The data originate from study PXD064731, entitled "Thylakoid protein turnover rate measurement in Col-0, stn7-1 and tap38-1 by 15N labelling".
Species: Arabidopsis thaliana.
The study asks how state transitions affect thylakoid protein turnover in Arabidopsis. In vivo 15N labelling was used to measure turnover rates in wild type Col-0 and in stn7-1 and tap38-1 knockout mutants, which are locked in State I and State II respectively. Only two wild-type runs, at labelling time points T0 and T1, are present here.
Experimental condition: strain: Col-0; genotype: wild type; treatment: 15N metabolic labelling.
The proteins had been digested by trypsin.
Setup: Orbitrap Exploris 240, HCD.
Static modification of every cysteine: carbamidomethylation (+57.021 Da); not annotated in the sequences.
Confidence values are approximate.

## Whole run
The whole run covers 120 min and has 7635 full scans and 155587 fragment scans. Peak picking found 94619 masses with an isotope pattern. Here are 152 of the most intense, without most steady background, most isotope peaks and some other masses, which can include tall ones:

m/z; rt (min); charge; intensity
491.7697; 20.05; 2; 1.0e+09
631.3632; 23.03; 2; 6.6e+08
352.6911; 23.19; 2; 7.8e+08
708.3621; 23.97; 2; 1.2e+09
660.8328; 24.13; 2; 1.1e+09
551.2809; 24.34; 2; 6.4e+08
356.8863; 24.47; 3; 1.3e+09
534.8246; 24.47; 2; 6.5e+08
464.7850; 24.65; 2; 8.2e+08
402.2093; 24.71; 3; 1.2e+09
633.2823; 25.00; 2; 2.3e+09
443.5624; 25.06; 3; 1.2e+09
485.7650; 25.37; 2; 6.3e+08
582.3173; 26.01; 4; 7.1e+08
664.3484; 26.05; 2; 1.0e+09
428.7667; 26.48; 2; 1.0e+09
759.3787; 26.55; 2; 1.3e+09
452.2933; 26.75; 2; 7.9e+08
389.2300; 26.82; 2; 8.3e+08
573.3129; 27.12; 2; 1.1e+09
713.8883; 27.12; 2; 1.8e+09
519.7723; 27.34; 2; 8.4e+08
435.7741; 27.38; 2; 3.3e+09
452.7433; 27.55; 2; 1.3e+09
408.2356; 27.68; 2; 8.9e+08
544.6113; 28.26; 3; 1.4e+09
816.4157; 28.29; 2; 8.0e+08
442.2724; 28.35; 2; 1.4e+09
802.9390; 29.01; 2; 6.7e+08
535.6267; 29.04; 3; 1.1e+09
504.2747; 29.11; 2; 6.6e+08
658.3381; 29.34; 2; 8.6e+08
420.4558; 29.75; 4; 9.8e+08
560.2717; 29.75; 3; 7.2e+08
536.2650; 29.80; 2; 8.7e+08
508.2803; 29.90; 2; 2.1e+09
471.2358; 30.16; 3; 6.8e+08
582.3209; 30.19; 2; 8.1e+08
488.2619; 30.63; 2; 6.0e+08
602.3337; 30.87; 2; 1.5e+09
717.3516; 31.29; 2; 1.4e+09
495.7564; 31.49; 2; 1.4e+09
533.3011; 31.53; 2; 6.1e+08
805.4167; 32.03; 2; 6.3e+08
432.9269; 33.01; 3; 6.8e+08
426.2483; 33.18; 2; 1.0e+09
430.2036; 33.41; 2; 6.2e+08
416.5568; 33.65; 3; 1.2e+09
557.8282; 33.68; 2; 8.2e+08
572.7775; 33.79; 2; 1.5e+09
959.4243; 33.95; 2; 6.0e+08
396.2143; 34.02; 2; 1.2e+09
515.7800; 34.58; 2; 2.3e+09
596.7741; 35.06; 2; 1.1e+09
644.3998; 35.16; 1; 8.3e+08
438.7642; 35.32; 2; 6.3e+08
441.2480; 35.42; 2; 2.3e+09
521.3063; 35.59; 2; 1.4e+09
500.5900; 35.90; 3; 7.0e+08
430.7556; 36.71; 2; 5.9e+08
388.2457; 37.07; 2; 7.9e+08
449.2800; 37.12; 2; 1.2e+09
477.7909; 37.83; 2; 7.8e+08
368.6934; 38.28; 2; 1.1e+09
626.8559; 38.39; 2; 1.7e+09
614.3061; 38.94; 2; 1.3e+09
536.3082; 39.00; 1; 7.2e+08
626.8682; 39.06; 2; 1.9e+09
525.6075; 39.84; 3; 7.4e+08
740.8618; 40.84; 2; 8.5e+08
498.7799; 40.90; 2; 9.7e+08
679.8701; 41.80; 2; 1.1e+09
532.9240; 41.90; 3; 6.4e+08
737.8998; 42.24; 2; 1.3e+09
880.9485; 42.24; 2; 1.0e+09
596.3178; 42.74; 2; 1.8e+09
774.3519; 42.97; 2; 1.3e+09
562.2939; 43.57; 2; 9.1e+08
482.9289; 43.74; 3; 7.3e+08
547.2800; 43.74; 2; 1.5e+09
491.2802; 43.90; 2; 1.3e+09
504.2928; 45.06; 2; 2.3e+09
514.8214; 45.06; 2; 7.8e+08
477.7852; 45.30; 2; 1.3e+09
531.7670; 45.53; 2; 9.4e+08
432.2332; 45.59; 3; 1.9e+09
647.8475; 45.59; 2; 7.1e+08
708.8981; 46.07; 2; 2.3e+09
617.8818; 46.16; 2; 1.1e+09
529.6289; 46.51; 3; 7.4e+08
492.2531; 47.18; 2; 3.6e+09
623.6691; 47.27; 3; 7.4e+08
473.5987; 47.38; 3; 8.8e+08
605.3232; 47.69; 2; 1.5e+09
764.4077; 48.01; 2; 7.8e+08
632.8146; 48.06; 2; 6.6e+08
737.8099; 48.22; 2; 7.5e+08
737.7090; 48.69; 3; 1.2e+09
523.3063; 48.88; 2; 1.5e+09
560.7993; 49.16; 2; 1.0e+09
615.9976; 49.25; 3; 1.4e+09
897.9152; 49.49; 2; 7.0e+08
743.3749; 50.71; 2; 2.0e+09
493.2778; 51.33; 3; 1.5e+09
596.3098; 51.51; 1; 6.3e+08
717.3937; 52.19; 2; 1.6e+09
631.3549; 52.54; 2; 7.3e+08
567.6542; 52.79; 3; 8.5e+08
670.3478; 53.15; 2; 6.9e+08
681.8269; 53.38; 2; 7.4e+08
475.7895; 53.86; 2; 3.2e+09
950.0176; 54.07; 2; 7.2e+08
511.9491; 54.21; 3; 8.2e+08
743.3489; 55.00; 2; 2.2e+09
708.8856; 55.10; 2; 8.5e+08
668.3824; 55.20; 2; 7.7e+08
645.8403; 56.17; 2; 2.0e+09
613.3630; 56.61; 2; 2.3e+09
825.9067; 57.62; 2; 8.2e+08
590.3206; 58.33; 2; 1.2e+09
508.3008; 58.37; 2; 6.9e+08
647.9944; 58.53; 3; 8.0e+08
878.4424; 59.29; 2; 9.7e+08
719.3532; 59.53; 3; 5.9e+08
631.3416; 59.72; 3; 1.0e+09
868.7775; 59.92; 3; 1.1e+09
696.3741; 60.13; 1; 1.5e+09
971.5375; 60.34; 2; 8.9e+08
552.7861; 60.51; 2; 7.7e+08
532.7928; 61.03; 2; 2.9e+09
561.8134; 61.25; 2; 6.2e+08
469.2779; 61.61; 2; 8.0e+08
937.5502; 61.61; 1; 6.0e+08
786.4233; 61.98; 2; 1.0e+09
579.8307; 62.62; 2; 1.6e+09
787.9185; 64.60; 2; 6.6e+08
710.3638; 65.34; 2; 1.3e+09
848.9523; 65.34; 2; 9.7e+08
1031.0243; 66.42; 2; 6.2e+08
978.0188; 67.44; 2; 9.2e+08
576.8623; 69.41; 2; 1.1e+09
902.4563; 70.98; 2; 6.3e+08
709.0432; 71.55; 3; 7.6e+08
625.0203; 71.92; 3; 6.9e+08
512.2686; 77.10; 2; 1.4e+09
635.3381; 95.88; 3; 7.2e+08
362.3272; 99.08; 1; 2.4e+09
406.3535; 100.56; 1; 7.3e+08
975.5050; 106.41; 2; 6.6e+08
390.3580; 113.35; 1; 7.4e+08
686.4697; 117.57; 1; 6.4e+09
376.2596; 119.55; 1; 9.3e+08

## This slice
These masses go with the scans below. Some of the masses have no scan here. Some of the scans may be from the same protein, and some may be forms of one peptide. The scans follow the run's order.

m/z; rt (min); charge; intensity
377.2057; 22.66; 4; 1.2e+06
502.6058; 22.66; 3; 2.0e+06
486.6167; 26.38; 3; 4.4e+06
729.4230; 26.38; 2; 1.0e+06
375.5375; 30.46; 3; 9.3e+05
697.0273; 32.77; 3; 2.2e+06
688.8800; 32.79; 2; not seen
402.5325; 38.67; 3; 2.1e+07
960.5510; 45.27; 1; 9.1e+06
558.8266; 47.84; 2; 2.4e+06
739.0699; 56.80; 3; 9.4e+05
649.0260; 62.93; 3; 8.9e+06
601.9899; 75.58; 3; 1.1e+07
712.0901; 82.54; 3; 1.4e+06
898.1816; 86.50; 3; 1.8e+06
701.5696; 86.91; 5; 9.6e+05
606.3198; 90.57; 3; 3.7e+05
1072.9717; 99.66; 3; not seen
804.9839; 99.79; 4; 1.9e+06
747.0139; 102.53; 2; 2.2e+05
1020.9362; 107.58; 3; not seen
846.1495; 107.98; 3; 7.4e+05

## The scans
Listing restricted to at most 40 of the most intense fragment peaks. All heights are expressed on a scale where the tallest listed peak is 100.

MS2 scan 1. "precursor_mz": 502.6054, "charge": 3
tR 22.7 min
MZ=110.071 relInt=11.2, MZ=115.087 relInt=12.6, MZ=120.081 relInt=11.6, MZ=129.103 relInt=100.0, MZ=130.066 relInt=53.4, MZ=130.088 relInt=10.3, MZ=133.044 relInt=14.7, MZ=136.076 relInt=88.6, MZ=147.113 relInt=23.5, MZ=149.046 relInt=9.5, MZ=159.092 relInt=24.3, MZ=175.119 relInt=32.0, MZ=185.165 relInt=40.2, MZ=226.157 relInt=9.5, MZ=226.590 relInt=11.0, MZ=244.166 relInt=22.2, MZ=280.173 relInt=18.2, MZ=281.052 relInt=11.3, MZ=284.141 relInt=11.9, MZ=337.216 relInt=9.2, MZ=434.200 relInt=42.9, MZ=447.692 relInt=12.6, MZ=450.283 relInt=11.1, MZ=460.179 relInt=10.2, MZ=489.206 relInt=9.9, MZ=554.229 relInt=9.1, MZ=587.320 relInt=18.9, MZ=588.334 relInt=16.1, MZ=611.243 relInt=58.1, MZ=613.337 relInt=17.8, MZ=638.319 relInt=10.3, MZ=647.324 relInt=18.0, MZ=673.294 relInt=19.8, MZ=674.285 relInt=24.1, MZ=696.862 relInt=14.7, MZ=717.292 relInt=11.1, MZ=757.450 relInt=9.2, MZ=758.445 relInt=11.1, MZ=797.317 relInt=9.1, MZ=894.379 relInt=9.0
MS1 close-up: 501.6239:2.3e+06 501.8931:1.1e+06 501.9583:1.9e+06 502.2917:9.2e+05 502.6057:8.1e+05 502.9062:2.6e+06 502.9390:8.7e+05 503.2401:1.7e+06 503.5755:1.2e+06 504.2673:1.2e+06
Best candidate: LVENLEKDDFRK
Estimated probability: 90%
Source protein: Probable aldo-keto reductase 4 (At1g60710, Q93ZN2)
Annotated peaks: 147.113 [y1], 450.283 [y3], 647.324 [y10(2+)], 696.862 [y11(2+)], 129.103 [y1-H2O], 130.088 [y1-NH3], 638.319 [y10-H2O(2+)], 185.165 [a2], 120.081 [Imm-F]

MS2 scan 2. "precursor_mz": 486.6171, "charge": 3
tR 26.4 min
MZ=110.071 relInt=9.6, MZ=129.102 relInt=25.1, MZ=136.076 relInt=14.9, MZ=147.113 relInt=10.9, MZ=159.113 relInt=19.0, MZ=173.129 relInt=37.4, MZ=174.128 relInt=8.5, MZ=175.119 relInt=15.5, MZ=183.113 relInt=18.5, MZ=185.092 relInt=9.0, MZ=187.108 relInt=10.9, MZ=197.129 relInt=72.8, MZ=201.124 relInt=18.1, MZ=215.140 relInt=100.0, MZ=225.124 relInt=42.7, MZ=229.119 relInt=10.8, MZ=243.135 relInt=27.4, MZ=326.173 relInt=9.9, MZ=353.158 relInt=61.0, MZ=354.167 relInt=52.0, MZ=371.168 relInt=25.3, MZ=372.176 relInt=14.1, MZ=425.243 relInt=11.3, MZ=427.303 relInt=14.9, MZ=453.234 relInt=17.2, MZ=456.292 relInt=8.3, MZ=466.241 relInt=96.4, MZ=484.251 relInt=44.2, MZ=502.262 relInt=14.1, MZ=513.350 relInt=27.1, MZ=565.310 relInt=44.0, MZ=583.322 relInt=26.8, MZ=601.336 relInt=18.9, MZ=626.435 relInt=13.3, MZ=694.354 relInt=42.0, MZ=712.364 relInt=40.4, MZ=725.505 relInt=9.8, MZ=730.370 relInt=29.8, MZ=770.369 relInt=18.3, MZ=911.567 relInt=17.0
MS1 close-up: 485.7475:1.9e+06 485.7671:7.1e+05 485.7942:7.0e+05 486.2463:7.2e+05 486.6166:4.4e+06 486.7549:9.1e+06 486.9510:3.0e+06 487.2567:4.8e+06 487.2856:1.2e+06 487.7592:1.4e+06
Best candidate: VSATSTGEVLPIKR
Estimated probability: 90%
Source protein: Photosystem I reaction center subunit VI-1, chloroplastic (PSAH1, Q9SUI7)
Annotated peaks: 175.119 [y1], 513.350 [y4], 626.435 [y5], 725.505 [y6], 911.567 [y8], 456.292 [y8(2+)], 187.108 [b2], 159.113 [a2]

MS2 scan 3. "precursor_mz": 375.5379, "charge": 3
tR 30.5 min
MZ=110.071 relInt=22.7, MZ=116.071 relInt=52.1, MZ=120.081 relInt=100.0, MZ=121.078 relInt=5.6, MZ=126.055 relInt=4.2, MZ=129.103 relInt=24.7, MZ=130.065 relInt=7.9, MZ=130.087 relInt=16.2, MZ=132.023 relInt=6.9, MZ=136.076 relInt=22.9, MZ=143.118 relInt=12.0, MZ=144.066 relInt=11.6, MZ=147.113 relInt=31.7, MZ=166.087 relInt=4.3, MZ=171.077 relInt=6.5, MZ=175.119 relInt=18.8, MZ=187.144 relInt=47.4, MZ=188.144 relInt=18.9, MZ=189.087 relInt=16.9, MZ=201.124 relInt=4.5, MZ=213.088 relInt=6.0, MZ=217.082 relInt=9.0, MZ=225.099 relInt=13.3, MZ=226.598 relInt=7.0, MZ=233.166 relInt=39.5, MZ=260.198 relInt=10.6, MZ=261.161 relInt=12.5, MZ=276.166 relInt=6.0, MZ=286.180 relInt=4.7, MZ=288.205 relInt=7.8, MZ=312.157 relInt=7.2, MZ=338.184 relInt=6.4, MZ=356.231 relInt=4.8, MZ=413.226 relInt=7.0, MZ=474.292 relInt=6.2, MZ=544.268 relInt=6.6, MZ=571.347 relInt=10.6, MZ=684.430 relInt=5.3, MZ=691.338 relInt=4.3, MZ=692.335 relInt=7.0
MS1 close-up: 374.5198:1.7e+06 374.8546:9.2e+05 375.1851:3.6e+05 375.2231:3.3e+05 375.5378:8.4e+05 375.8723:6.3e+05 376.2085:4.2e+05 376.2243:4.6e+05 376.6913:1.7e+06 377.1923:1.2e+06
Best candidate: DTSHIPDVLK
Estimated probability: 99%
Source protein: Lipid phosphate phosphatase gamma (LPPG, Q6NLA5)
Annotated peaks: 147.113 [y1], 260.198 [y2], 474.292 [y4], 571.347 [y5], 286.180 [y5(2+)], 684.430 [y6], 217.082 [b2], 129.103 [y1-H2O], 130.087 [y1-NH3], 189.087 [a2], 312.157 [internal PDV], 338.184 [internal SHI], 110.071 [Imm-H]

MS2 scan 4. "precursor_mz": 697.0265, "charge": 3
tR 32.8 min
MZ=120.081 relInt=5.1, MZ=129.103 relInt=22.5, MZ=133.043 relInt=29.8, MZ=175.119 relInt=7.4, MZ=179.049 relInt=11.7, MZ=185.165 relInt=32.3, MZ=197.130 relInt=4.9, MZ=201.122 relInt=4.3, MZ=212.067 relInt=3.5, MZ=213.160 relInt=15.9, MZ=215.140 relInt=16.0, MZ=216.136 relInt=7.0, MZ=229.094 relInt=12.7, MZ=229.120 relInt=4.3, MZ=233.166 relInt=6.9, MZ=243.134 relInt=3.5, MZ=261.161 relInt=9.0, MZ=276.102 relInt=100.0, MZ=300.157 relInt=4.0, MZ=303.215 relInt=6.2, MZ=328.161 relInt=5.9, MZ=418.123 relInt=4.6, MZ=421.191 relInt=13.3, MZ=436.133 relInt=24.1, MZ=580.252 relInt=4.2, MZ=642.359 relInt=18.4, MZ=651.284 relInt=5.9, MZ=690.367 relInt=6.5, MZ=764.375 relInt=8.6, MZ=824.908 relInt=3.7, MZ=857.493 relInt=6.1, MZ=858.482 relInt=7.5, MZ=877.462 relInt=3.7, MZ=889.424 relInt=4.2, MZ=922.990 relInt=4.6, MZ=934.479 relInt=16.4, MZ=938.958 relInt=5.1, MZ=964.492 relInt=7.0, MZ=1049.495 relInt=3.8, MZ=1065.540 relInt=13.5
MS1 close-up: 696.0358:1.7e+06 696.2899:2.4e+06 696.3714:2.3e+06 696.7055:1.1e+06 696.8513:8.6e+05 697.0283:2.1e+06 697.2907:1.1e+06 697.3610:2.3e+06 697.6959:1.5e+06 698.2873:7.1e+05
Best candidate: VIVEAALNTEDPQYQDKR
Estimated probability: 90%
Source protein: COP9 signalosome complex subunit 3 (AT9943_LOCUS19111, A0A7G2FEI6)
Annotated peaks: 175.119 [y1], 303.215 [y2], 934.479 [y7], 1049.495 [y8], 824.908 [y14(2+)], 889.424 [y15(2+)], 938.958 [y16(2+)], 213.160 [b2], 185.165 [a2], 300.157 [internal VEA]
Likely also present: NNVTSIIAGCTSR (2+, m/z 696.85): 229.094 [b2], 328.161 [b3], 580.252 [y5], 764.375 [y7], 877.462 [y8], 964.492 [y9], 1065.540 [y10]

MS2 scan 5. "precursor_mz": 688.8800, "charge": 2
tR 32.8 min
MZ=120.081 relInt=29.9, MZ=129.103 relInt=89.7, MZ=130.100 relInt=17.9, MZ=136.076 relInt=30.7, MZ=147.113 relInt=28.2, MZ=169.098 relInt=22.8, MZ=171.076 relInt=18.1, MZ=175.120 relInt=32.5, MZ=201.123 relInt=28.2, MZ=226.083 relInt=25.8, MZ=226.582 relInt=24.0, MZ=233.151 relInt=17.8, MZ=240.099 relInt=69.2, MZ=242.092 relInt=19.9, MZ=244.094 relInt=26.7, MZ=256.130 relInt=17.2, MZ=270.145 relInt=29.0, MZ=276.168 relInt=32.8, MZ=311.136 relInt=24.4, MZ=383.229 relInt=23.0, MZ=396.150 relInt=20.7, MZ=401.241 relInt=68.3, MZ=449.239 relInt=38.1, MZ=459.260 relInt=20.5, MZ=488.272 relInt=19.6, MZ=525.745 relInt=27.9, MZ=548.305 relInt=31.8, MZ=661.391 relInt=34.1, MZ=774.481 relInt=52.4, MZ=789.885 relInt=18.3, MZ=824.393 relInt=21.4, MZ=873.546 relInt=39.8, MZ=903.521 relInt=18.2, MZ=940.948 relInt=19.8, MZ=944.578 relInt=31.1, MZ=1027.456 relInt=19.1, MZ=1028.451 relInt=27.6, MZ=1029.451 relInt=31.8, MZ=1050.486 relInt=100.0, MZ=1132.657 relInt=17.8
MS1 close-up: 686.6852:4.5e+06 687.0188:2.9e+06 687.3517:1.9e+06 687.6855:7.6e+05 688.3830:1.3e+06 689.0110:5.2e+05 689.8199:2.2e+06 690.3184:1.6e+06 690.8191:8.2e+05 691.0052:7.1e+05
Best candidate: ENSTAVLLVSSQK picked at isotope +1
Estimated probability: 99%
Source protein: Eukaryotic translation initiation factor 3 subunit C (C24_LOCUS15876, A0A5S9XLD4)
Annotated peaks: 147.113 [y1], 449.239 [y4], 548.305 [y5], 661.391 [y6], 774.481 [y7], 873.546 [y8], 944.578 [y9], 1132.657 [y11], 244.094 [b2], 129.103 [y1-H2O], 226.083 [b2-H2O]

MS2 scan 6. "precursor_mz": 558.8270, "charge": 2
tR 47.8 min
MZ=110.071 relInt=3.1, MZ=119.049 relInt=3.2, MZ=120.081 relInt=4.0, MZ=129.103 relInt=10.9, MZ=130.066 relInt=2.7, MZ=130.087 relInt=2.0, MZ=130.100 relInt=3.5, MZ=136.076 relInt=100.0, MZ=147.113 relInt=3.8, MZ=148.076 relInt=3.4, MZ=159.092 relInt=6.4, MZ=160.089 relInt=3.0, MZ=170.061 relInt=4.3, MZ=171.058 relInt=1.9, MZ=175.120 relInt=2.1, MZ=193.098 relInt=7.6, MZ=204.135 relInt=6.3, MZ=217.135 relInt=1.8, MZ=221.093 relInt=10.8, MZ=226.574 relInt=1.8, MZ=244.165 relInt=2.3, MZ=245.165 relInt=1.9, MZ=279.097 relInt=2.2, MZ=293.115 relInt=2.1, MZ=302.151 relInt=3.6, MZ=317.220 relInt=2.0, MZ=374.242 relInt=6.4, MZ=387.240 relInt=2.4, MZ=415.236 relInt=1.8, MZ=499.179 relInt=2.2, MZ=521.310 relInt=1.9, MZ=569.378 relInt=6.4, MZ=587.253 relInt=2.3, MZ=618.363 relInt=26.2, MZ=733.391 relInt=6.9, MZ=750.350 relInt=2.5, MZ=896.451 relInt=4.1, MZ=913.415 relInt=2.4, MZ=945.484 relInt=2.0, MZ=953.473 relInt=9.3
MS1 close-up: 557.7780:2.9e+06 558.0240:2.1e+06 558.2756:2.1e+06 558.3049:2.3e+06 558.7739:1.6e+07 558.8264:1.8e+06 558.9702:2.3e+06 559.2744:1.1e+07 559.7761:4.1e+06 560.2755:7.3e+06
Best candidate: AAYEIPIIAR
Estimated probability: 55%
Alternative assignments: EKGLLRSEGK - 5%
Another sequence also explains some of the peaks.
Source protein: COP9 signalosome complex subunit 3 (AT9943_LOCUS19111, A0A7G2FEI6), if the peptide is right
Annotated peaks for the leading candidate: 175.120 [y1], 569.378 [y5], 136.076 [Imm-Y]

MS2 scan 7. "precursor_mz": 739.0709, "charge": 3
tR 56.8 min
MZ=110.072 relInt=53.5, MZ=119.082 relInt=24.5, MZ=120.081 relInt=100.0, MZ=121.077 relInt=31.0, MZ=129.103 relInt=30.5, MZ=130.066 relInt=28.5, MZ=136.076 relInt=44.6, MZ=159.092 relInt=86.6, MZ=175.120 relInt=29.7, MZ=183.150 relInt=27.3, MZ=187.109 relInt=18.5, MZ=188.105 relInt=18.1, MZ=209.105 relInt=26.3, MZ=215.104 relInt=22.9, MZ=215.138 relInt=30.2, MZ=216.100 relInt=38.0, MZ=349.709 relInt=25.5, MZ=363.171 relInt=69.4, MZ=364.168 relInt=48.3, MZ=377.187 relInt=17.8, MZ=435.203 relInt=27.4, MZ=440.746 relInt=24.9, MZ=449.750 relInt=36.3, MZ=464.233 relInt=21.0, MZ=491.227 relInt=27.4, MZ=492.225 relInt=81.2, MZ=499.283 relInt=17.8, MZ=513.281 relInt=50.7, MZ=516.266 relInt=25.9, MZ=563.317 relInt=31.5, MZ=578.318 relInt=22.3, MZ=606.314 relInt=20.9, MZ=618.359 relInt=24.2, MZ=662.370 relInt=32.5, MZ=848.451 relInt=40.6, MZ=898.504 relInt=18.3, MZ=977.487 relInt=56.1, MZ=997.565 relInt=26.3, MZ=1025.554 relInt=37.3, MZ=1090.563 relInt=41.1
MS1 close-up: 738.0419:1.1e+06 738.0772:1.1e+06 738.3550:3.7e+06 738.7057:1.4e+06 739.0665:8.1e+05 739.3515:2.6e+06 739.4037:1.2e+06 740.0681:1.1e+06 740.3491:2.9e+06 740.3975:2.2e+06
Best candidate: AHAVHPITAVQIEWSLWTR
Estimated probability: 99%
Source protein: Probable aldo-keto reductase 4 (At1g60710, Q93ZN2)
Annotated peaks: 175.120 [y1], 662.370 [y5], 848.451 [y6], 977.487 [y7], 1090.563 [y8], 209.105 [b2], 516.266 [b5], 898.504 [b9], 449.750 [b9(2+)], 997.565 [b10], 499.283 [b10(2+)], 563.317 [b11(2+)], 440.746 [b9-H2O(2+)], 110.072 [Imm-H], 159.092 [Imm-W]

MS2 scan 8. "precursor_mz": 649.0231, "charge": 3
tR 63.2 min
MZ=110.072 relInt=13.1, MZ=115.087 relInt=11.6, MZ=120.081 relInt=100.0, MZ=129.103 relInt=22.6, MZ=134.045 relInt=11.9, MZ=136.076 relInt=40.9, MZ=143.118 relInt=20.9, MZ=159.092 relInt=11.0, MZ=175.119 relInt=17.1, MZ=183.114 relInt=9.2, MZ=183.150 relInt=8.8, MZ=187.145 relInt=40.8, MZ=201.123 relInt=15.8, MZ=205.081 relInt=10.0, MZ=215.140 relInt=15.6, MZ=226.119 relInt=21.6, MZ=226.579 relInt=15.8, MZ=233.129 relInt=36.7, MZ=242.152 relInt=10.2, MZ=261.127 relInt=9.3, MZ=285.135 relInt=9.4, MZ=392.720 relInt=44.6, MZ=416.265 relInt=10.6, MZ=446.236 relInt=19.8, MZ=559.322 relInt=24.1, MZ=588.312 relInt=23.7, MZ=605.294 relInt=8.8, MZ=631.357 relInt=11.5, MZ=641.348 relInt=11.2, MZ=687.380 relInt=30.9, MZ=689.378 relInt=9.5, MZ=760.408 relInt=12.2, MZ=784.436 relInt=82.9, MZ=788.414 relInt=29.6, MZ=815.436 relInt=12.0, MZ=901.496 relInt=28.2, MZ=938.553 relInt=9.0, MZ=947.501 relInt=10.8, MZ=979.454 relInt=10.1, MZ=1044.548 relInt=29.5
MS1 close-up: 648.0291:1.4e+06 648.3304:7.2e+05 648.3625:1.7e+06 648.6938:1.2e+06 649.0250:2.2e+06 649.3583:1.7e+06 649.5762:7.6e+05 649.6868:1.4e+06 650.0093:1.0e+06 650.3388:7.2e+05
Best candidate: FHSLVGFLPYPQLSPSR
Estimated probability: 99%
Source protein: AT3g23700/MYM9_3 (SRRP1, Q9LK47)
Annotated peaks: 175.119 [y1], 446.236 [y4], 559.322 [y5], 687.380 [y6], 784.436 [y7], 392.720 [y7(2+)], 947.501 [y8], 1044.548 [y9], 285.135 [b2], 641.348 [b6], 788.414 [b7], 901.496 [b8], 183.114 [internal SL-H2O], 201.123 [internal SL], 226.119 [internal PQ], 233.129 [internal PY-CO], 242.152 [internal QL], 261.127 [internal PY], 110.072 [Imm-H], 120.081 [Imm-F], 136.076 [Imm-Y]

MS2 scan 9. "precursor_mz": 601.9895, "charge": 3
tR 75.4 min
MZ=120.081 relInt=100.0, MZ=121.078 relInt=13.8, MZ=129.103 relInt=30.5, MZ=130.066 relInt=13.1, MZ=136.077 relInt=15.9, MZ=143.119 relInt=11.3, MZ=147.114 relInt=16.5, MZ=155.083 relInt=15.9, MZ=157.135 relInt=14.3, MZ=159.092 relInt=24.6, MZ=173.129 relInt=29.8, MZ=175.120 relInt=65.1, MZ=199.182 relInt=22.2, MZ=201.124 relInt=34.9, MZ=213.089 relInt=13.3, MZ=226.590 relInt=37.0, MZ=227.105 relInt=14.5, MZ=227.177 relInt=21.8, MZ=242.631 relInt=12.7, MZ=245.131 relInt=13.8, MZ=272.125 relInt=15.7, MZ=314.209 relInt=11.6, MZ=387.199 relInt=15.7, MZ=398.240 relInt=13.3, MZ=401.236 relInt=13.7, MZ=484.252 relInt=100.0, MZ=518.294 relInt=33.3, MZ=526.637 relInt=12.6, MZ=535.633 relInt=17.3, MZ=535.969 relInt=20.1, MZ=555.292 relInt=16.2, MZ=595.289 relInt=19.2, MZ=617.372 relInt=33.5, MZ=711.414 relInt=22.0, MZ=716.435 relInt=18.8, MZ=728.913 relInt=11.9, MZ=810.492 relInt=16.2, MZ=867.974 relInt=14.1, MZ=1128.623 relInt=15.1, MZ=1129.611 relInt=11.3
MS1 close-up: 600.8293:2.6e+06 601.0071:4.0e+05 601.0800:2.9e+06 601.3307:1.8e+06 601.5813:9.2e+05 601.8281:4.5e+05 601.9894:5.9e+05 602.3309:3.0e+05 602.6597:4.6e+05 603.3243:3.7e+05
Best candidate: GDVAFSVPDSLVVTLER
Estimated probability: 90%
Source protein: COP9 signalosome complex subunit 3 (AT9943_LOCUS19111, A0A7G2FEI6)
Annotated peaks: 175.120 [y1], 518.294 [y4], 617.372 [y5], 716.435 [y6], 1128.623 [y10], 272.125 [b3], 314.209 [internal VTL], 120.081 [Imm-F]

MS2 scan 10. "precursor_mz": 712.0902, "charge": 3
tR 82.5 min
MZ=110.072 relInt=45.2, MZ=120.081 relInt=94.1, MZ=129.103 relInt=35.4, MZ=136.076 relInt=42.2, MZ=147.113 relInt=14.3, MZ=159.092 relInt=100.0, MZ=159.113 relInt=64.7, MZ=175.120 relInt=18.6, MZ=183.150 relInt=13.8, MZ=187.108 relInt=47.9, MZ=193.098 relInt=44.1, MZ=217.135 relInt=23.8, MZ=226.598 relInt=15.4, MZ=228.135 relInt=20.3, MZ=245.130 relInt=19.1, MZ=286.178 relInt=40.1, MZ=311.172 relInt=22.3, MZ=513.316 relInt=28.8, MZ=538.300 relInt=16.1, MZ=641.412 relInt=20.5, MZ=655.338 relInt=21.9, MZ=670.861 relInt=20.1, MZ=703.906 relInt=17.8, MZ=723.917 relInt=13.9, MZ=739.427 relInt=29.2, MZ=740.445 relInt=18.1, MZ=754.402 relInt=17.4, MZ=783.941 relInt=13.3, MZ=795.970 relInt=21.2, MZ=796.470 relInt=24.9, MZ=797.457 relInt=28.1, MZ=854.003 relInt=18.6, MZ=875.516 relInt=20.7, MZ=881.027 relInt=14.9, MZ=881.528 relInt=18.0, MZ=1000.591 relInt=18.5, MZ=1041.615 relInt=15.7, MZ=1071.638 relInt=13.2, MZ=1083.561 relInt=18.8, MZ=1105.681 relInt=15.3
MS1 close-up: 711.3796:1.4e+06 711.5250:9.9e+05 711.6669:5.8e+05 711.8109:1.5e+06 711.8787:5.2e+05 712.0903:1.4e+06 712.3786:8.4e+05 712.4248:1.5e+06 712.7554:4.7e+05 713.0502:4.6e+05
Best candidate: SVVVPLFALHAPSSIVAWIK
Estimated probability: 90%
Source protein: Cold-regulated 413 inner membrane protein 1, chloroplastic (COR413IM1, Q94AL8)
Annotated peaks: 147.113 [y1], 1000.591 [y9], 1071.638 [y10], 875.516 [y16(2+)], 187.108 [b2], 286.178 [b3], 129.103 [y1-H2O], 159.113 [a2], 110.072 [Imm-H], 120.081 [Imm-F], 159.092 [Imm-W]

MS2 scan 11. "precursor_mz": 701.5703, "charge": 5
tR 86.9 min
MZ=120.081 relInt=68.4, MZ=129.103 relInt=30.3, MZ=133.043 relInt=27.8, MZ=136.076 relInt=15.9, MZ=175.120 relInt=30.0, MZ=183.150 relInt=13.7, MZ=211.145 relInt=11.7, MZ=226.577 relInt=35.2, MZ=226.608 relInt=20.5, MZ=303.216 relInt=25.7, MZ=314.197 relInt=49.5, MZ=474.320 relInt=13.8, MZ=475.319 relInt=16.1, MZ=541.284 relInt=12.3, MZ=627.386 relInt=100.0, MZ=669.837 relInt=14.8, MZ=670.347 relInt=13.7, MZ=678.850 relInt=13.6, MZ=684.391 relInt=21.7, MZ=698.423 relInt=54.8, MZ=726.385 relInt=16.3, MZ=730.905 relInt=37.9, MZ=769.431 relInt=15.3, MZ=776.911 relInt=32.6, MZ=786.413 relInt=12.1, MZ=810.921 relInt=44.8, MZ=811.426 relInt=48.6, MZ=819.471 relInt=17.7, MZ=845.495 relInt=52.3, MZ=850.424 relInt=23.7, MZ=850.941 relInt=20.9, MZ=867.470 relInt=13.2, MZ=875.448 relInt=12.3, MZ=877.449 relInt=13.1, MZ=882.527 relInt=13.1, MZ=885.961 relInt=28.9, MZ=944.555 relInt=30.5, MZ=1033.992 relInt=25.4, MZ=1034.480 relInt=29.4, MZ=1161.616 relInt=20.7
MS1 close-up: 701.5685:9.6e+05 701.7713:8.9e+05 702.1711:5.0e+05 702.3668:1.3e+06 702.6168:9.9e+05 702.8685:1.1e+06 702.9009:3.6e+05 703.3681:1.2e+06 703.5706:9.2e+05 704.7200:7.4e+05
Best candidate: KGEDLFVEHTISLTEALCGFQFVLTHLDKR
Estimated probability: 90%
Source protein: Chaperone protein dnaJ 2 (ATJ2, P42825)
Annotated peaks: 175.120 [y1], 303.216 [y2], 769.431 [y6], 882.527 [y7], 730.905 [y12(2+)], 810.921 [y13(2+)], 867.470 [y14(2+)], 678.850 [b12(2+)], 850.424 [b15(2+)], 885.961 [b16(2+)], 669.837 [b12-H2O(2+)], 670.347 [b12-NH3(2+)], 726.385 [b13-H2O(2+)], 776.911 [b14-H2O(2+)], 877.449 [b16-NH3(2+)], 120.081 [Imm-F], 133.043 [Imm-C(cam)], 811.426 [y13(2+) M+1]

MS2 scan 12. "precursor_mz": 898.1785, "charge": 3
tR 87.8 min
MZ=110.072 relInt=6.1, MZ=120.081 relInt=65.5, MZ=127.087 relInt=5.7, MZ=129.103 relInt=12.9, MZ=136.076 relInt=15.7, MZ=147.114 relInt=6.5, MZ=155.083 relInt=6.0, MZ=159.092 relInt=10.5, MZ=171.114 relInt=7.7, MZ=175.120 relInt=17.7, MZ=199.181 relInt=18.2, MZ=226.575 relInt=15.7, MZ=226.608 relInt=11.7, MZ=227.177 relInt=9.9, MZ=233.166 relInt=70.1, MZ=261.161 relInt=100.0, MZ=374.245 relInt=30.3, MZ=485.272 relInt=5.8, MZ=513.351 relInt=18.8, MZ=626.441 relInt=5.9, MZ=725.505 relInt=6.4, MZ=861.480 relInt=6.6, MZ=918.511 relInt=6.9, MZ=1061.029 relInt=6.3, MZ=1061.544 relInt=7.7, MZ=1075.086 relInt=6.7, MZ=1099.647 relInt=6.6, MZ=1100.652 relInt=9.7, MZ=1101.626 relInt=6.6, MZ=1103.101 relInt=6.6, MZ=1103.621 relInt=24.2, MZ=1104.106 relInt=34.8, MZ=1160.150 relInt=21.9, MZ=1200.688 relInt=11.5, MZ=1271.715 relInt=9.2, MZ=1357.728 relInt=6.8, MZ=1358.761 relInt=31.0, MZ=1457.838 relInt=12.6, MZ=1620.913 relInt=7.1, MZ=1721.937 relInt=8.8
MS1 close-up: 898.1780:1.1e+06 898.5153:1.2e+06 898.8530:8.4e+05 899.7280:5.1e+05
Relative to scan 2, this peptide measures about 1234.68 Da heavier. Recurring here: that scan's y1, y4, y5 and y6.
Best candidate: FLILGGGSLLTYVSATSTGEVLPIKR
Estimated probability: 99%
Source protein: Photosystem I reaction center subunit VI-1, chloroplastic (PSAH1, Q9SUI7)
Annotated peaks: 175.120 [y1], 513.351 [y4], 626.441 [y5], 725.505 [y6], 1099.647 [y10], 1200.688 [y11], 1271.715 [y12], 1358.761 [y13], 1457.838 [y14], 1620.913 [y15], 1721.937 [y16], 861.480 [y16(2+)], 1075.086 [y21(2+)], 1103.621 [y22(2+)], 1160.150 [y23(2+)], 261.161 [b2], 374.245 [b3], 233.166 [a2], 171.114 [internal LG], 199.181 [internal LI-CO], 227.177 [internal LI], 120.081 [Imm-F], 136.076 [Imm-Y]

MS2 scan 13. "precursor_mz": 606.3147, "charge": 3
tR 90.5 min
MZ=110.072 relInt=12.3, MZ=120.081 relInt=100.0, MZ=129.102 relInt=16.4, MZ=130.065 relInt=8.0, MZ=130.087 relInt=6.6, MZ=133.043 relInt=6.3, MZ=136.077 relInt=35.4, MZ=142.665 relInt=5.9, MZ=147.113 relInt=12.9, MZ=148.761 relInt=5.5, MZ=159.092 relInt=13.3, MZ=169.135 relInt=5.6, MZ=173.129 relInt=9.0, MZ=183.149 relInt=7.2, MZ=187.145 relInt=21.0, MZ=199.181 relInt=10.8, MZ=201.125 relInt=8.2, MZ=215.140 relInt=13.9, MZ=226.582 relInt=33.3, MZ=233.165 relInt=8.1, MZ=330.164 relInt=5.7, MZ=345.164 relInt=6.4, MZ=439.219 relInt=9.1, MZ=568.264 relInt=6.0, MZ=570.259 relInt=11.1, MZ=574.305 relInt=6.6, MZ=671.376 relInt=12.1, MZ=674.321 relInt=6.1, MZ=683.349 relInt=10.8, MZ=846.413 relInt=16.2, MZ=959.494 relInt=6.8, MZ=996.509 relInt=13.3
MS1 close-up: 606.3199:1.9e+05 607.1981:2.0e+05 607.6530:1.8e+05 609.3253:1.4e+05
Best candidate: LSELACLALYLMYEK
Estimated probability: 99%
Source protein: COP9 signalosome complex subunit 3 (AT9943_LOCUS19111, A0A7G2FEI6)
Annotated peaks: 147.113 [y1], 439.219 [y3], 570.259 [y4], 683.349 [y5], 846.413 [y6], 959.494 [y7], 201.125 [b2], 330.164 [b3], 674.321 [b6], 129.102 [y1-H2O], 130.087 [y1-NH3], 173.129 [a2], 133.043 [Imm-C(cam)], 136.077 [Imm-Y]

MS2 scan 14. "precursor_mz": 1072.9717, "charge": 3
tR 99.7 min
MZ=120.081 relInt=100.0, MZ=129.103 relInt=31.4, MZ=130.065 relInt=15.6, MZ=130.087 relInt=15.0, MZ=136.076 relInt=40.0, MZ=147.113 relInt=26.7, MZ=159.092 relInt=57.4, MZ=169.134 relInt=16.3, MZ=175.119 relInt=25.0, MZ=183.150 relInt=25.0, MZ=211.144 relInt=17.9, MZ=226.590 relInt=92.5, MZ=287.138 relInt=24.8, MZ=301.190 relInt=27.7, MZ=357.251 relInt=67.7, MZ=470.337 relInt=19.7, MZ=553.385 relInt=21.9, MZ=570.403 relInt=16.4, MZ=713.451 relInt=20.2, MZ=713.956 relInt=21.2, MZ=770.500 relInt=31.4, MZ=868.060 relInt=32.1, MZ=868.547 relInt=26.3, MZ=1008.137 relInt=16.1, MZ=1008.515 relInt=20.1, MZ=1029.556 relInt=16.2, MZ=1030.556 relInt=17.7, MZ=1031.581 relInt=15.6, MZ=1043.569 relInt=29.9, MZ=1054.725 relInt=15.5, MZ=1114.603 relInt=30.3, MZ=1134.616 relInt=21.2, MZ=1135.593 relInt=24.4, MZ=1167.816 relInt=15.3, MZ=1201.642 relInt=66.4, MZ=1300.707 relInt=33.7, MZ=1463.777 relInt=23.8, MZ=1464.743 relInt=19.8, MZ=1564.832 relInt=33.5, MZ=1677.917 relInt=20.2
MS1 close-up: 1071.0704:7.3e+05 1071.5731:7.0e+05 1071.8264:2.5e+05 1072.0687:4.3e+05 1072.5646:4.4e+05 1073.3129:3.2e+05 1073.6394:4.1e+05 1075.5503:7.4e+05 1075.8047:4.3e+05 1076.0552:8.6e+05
Best candidate: RGLLLKFLILGGGSLLTYVSANSTGDVLPIK picked at isotope +1
Estimated probability: 90%
Source protein: Photosystem I reaction center subunit VI-2, chloroplastic (PSAH2, Q9SUI6)
Annotated peaks: 147.113 [y1], 357.251 [y3], 470.337 [y4], 1043.569 [y10], 1114.603 [y11], 1201.642 [y12], 1300.707 [y13], 1463.777 [y14], 1564.832 [y15], 1677.917 [y16], 553.385 [b5], 1054.725 [b9], 1167.816 [b10], 713.451 [b14(2+)], 1008.137 [b19(2+)], 129.103 [y1-H2O], 130.087 [y1-NH3], 868.060 [b17-H2O(2+)], 868.547 [b17-NH3(2+)], 183.150 [internal LP-CO], 211.144 [internal LP], 120.081 [Imm-F], 136.076 [Imm-Y], 713.956 [b14(2+) M+1]

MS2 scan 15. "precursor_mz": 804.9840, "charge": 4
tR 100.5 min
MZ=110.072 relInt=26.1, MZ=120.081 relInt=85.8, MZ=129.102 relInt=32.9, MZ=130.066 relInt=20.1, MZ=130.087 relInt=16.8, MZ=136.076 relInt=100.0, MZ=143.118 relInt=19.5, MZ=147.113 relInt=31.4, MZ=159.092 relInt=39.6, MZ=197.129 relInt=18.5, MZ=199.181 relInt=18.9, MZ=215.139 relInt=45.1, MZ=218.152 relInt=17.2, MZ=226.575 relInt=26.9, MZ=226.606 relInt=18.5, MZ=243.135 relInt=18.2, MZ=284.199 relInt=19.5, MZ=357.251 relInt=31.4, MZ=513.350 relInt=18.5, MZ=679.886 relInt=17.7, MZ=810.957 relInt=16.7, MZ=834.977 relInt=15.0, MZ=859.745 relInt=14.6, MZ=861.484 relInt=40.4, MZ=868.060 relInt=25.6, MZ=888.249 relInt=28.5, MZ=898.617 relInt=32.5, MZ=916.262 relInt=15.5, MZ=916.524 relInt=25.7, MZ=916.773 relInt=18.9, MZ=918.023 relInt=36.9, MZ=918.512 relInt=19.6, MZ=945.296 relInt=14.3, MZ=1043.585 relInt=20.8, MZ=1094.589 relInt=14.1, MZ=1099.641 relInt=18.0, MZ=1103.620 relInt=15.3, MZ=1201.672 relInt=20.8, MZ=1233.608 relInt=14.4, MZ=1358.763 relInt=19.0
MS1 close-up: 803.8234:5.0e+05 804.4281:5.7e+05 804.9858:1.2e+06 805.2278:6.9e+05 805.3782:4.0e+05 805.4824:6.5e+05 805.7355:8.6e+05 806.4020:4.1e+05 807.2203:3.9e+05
Against scan 12, the neutral mass is about 524.39 Da heavier. Shared peaks include that scan's y4, y10, y13, y16(2+) and y22(2+).
Best candidate: GLLLKFLILGGGSLLTYVSATSTGEVLPIKR
Estimated probability: 90%
Source protein: Photosystem I reaction center subunit VI-1, chloroplastic (PSAH1, Q9SUI7)
Annotated peaks: 513.350 [y4], 1099.641 [y10], 1358.763 [y13], 679.886 [y13(2+)], 810.957 [y15(2+)], 861.484 [y16(2+)], 918.023 [y17(2+)], 1103.620 [y22(2+)], 284.199 [b3], 898.617 [b8], 1094.589 [y22-H2O(2+)], 143.118 [a2], 197.129 [internal LT-H2O], 215.139 [internal LT], 120.081 [Imm-F], 136.076 [Imm-Y]

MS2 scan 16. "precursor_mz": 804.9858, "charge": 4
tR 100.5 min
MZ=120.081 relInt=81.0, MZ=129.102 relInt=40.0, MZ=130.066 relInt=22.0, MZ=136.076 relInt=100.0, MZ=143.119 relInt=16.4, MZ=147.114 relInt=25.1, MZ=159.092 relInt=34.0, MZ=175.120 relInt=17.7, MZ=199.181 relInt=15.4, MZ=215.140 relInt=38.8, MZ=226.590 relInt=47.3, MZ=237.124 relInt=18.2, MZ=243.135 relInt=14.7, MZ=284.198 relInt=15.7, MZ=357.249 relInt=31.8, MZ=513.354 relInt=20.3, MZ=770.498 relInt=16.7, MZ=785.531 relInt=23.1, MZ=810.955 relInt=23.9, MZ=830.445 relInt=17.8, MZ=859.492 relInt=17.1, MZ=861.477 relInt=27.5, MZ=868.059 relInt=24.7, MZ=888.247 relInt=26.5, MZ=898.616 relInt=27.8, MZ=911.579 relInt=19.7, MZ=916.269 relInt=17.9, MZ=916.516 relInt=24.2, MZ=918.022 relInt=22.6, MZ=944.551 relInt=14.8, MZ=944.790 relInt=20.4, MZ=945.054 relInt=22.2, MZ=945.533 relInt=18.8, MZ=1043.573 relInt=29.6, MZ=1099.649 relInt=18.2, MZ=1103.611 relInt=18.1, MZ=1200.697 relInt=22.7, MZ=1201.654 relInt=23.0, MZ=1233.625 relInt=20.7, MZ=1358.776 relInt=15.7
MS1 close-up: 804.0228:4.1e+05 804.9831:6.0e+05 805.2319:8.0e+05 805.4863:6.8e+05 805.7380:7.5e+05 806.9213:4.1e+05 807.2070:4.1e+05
Same precursor as scan 15 and at about the same time. Recurring here: that scan's b8, y4, y10, y13, y15(2+), y16(2+), y17(2+) and y22(2+).
Best candidate: GLLLKFLILGGGSLLTYVSATSTGEVLPIKR
Estimated probability: 90%
Source protein: Photosystem I reaction center subunit VI-1, chloroplastic (PSAH1, Q9SUI7)
Annotated peaks: 175.120 [y1], 513.354 [y4], 911.579 [y8], 1099.649 [y10], 1200.697 [y11], 1358.776 [y13], 810.955 [y15(2+)], 861.477 [y16(2+)], 918.022 [y17(2+)], 1103.611 [y22(2+)], 284.198 [b3], 785.531 [b7], 898.616 [b8], 143.119 [a2], 215.140 [internal LT], 120.081 [Imm-F], 136.076 [Imm-Y]

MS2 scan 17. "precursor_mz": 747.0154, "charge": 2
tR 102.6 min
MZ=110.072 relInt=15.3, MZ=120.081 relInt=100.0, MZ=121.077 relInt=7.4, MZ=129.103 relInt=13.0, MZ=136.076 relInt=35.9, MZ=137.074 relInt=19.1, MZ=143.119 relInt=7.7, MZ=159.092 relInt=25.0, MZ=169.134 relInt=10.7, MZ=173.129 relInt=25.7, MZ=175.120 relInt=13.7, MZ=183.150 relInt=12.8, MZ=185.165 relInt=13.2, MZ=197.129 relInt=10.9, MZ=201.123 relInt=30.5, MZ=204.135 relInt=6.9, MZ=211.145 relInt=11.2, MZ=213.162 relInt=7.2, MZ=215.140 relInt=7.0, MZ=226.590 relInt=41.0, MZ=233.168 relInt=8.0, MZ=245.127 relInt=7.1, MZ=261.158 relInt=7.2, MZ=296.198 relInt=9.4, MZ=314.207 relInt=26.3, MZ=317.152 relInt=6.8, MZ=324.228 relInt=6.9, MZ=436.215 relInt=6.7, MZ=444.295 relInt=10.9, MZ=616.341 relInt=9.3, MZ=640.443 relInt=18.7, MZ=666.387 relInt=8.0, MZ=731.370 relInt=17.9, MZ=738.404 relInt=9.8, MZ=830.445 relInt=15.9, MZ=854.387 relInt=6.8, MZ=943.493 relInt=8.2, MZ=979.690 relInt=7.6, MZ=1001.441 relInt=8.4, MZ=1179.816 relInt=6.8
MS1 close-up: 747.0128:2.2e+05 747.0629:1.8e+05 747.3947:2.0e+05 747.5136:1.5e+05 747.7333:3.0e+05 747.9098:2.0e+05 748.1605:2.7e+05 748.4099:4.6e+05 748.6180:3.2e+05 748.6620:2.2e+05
Best candidate: SLIVTLLIPLIIGK
Estimated probability: 90%
Source protein: Eukaryotic translation initiation factor 3 subunit C (C24_LOCUS15876, A0A5S9XLD4)
Annotated peaks: 204.135 [y2], 640.443 [y6], 979.690 [y9], 1179.816 [y11], 201.123 [b2], 314.207 [b3], 129.103 [y1-H2O], 296.198 [b3-H2O], 173.129 [a2], 324.228 [internal LIP]

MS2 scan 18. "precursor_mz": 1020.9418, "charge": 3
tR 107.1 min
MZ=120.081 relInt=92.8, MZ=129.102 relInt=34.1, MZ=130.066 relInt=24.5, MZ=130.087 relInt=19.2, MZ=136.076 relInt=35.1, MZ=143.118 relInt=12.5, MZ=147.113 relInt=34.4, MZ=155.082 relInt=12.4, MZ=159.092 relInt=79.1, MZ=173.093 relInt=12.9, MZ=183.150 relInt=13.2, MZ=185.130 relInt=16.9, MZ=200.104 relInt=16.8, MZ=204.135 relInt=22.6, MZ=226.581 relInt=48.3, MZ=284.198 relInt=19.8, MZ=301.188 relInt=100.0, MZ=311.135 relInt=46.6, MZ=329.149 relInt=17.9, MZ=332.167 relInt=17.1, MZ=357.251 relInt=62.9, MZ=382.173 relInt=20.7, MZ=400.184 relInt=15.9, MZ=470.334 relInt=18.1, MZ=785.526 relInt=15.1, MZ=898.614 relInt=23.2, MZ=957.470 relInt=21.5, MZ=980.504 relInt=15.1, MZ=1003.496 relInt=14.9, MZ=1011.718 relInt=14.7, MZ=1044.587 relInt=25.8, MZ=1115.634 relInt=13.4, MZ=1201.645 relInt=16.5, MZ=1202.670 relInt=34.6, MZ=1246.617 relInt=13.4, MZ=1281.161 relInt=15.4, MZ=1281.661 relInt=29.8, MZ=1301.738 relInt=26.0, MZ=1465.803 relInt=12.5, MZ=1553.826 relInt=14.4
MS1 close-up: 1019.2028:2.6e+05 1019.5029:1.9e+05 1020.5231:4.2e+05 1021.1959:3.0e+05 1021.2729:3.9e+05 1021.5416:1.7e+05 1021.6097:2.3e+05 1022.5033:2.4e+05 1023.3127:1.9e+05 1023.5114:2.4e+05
Compared with scan 15, the neutral mass is about 156.10 Da lighter. Shared peaks include that scan's b3 and b8. Shifted by that mass: scan 15's y4 to 357.251 (y3 here), y13 to 1202.670 (y12 here).
Best candidate: GLLLKFLILGGGSLLTYVSATSTGEVLPIK
Estimated probability: 90%
Source protein: Photosystem I reaction center subunit VI-1, chloroplastic (PSAH1, Q9SUI7)
Annotated peaks: 147.113 [y1], 357.251 [y3], 470.334 [y4], 1044.587 [y10], 1115.634 [y11], 1202.670 [y12], 1301.738 [y13], 284.198 [b3], 785.526 [b7], 898.614 [b8], 129.102 [y1-H2O], 130.087 [y1-NH3], 143.118 [a2], 120.081 [Imm-F], 136.076 [Imm-Y]

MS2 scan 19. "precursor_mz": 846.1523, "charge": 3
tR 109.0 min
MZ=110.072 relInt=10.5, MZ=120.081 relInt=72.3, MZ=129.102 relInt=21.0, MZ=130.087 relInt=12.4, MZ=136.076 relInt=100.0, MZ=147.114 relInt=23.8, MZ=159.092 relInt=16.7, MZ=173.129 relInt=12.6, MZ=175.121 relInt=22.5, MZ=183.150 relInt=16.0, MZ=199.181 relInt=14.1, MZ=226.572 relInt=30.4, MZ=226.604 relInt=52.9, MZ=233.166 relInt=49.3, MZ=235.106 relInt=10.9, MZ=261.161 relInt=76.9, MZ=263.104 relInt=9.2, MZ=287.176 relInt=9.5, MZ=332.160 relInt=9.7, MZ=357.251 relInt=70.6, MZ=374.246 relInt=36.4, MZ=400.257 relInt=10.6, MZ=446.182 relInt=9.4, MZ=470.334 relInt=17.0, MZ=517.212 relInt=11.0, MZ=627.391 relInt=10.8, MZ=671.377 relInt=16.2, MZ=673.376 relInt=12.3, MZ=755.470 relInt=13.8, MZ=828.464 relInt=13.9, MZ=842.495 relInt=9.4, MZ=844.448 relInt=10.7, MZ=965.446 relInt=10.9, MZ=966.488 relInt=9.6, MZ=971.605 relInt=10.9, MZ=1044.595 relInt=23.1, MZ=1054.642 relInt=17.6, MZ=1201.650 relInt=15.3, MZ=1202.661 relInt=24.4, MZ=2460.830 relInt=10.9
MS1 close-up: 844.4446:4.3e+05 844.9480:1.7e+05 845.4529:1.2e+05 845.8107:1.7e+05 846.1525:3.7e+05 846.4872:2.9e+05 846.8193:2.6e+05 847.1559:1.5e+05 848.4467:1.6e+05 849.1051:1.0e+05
Against scan 12, the neutral mass is about 156.08 Da lighter. Recurring here: that scan's b2 and b3. Shifted by that mass: that scan's y11 to 1044.595 (y10 here), y13 to 1202.661 (y12 here).
Best candidate: FLILGGGSLLTYVSATSTGEVLPIK
Estimated probability: 90%
Source protein: Photosystem I reaction center subunit VI-1, chloroplastic (PSAH1, Q9SUI7)
Annotated peaks: 147.114 [y1], 357.251 [y3], 470.334 [y4], 755.470 [y7], 1044.595 [y10], 1202.661 [y12], 261.161 [b2], 374.246 [b3], 971.605 [b10], 129.102 [y1-H2O], 130.087 [y1-NH3], 1054.642 [b11-H2O], 233.166 [a2], 120.081 [Imm-F], 136.076 [Imm-Y]

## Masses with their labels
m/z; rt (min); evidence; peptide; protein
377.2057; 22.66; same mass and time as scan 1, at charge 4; LVENLEKDDFRK; At1g60710
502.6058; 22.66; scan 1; LVENLEKDDFRK; At1g60710
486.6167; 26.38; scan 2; VSATSTGEVLPIKR; PSAH1
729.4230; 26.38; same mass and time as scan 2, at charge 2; VSATSTGEVLPIKR; PSAH1
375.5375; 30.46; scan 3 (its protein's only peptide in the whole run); DTSHIPDVLK; LPPG (rests on one peptide)
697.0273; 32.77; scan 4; VIVEAALNTEDPQYQDKR; COP9 signalosome complex subunit 3 (A0A7G2FEI6)
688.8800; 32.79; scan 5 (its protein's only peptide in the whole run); ENSTAVLLVSSQK picked at isotope +1; Eukaryotic translation initiation factor 3 subunit C (A0A5S9XLD4) (rests on one peptide)
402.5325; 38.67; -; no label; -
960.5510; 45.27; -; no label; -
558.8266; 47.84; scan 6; AAYEIPIIAR (uncertain); COP9 signalosome complex subunit 3 (A0A7G2FEI6), if the peptide is right
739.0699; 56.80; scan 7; AHAVHPITAVQIEWSLWTR; At1g60710
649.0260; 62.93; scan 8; FHSLVGFLPYPQLSPSR; SRRP1
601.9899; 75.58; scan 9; GDVAFSVPDSLVVTLER; COP9 signalosome complex subunit 3 (A0A7G2FEI6)
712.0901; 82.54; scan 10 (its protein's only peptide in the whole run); SVVVPLFALHAPSSIVAWIK; COR413IM1 (rests on one peptide)
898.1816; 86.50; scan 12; FLILGGGSLLTYVSATSTGEVLPIKR; PSAH1
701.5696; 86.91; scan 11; KGEDLFVEHTISLTEALCGFQFVLTHLDKR; ATJ2
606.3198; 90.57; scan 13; LSELACLALYLMYEK; COP9 signalosome complex subunit 3 (A0A7G2FEI6)
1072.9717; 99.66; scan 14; RGLLLKFLILGGGSLLTYVSANSTGDVLPIK picked at isotope +1; PSAH2
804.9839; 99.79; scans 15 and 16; GLLLKFLILGGGSLLTYVSATSTGEVLPIKR; PSAH1
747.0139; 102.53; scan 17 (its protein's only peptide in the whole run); SLIVTLLIPLIIGK; Eukaryotic translation initiation factor 3 subunit C (A0A5S9XLD4) (rests on one peptide)
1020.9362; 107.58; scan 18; GLLLKFLILGGGSLLTYVSATSTGEVLPIK; PSAH1
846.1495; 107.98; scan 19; FLILGGGSLLTYVSATSTGEVLPIK; PSAH1

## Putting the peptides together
- Scans 1 and 7: 2 peptides of Probable aldo-keto reductase 4 (At1g60710, Q93ZN2). These scans cover residues 170-188 and 222-233 of its 345 residues.
- Scans 2, 12, 15, 16, 18 and 19: 5 peptides of Photosystem I reaction center subunit VI-1, chloroplastic (PSAH1, Q9SUI7). These scans cover residues 101-131 of its 145 residues.
- Scans 4, 9 and 13: 3 peptides of COP9 signalosome complex subunit 3 (AT9943_LOCUS19111, A0A7G2FEI6). These scans cover residues 531-547, 563-577 and 760-777 of its 921 residues. Scan 6 may belong here too.
- Scans 5 and 17: 2 peptides of Eukaryotic translation initiation factor 3 subunit C (C24_LOCUS15876, A0A5S9XLD4). These scans cover residues 238-251 and 339-351 of its 1333 residues.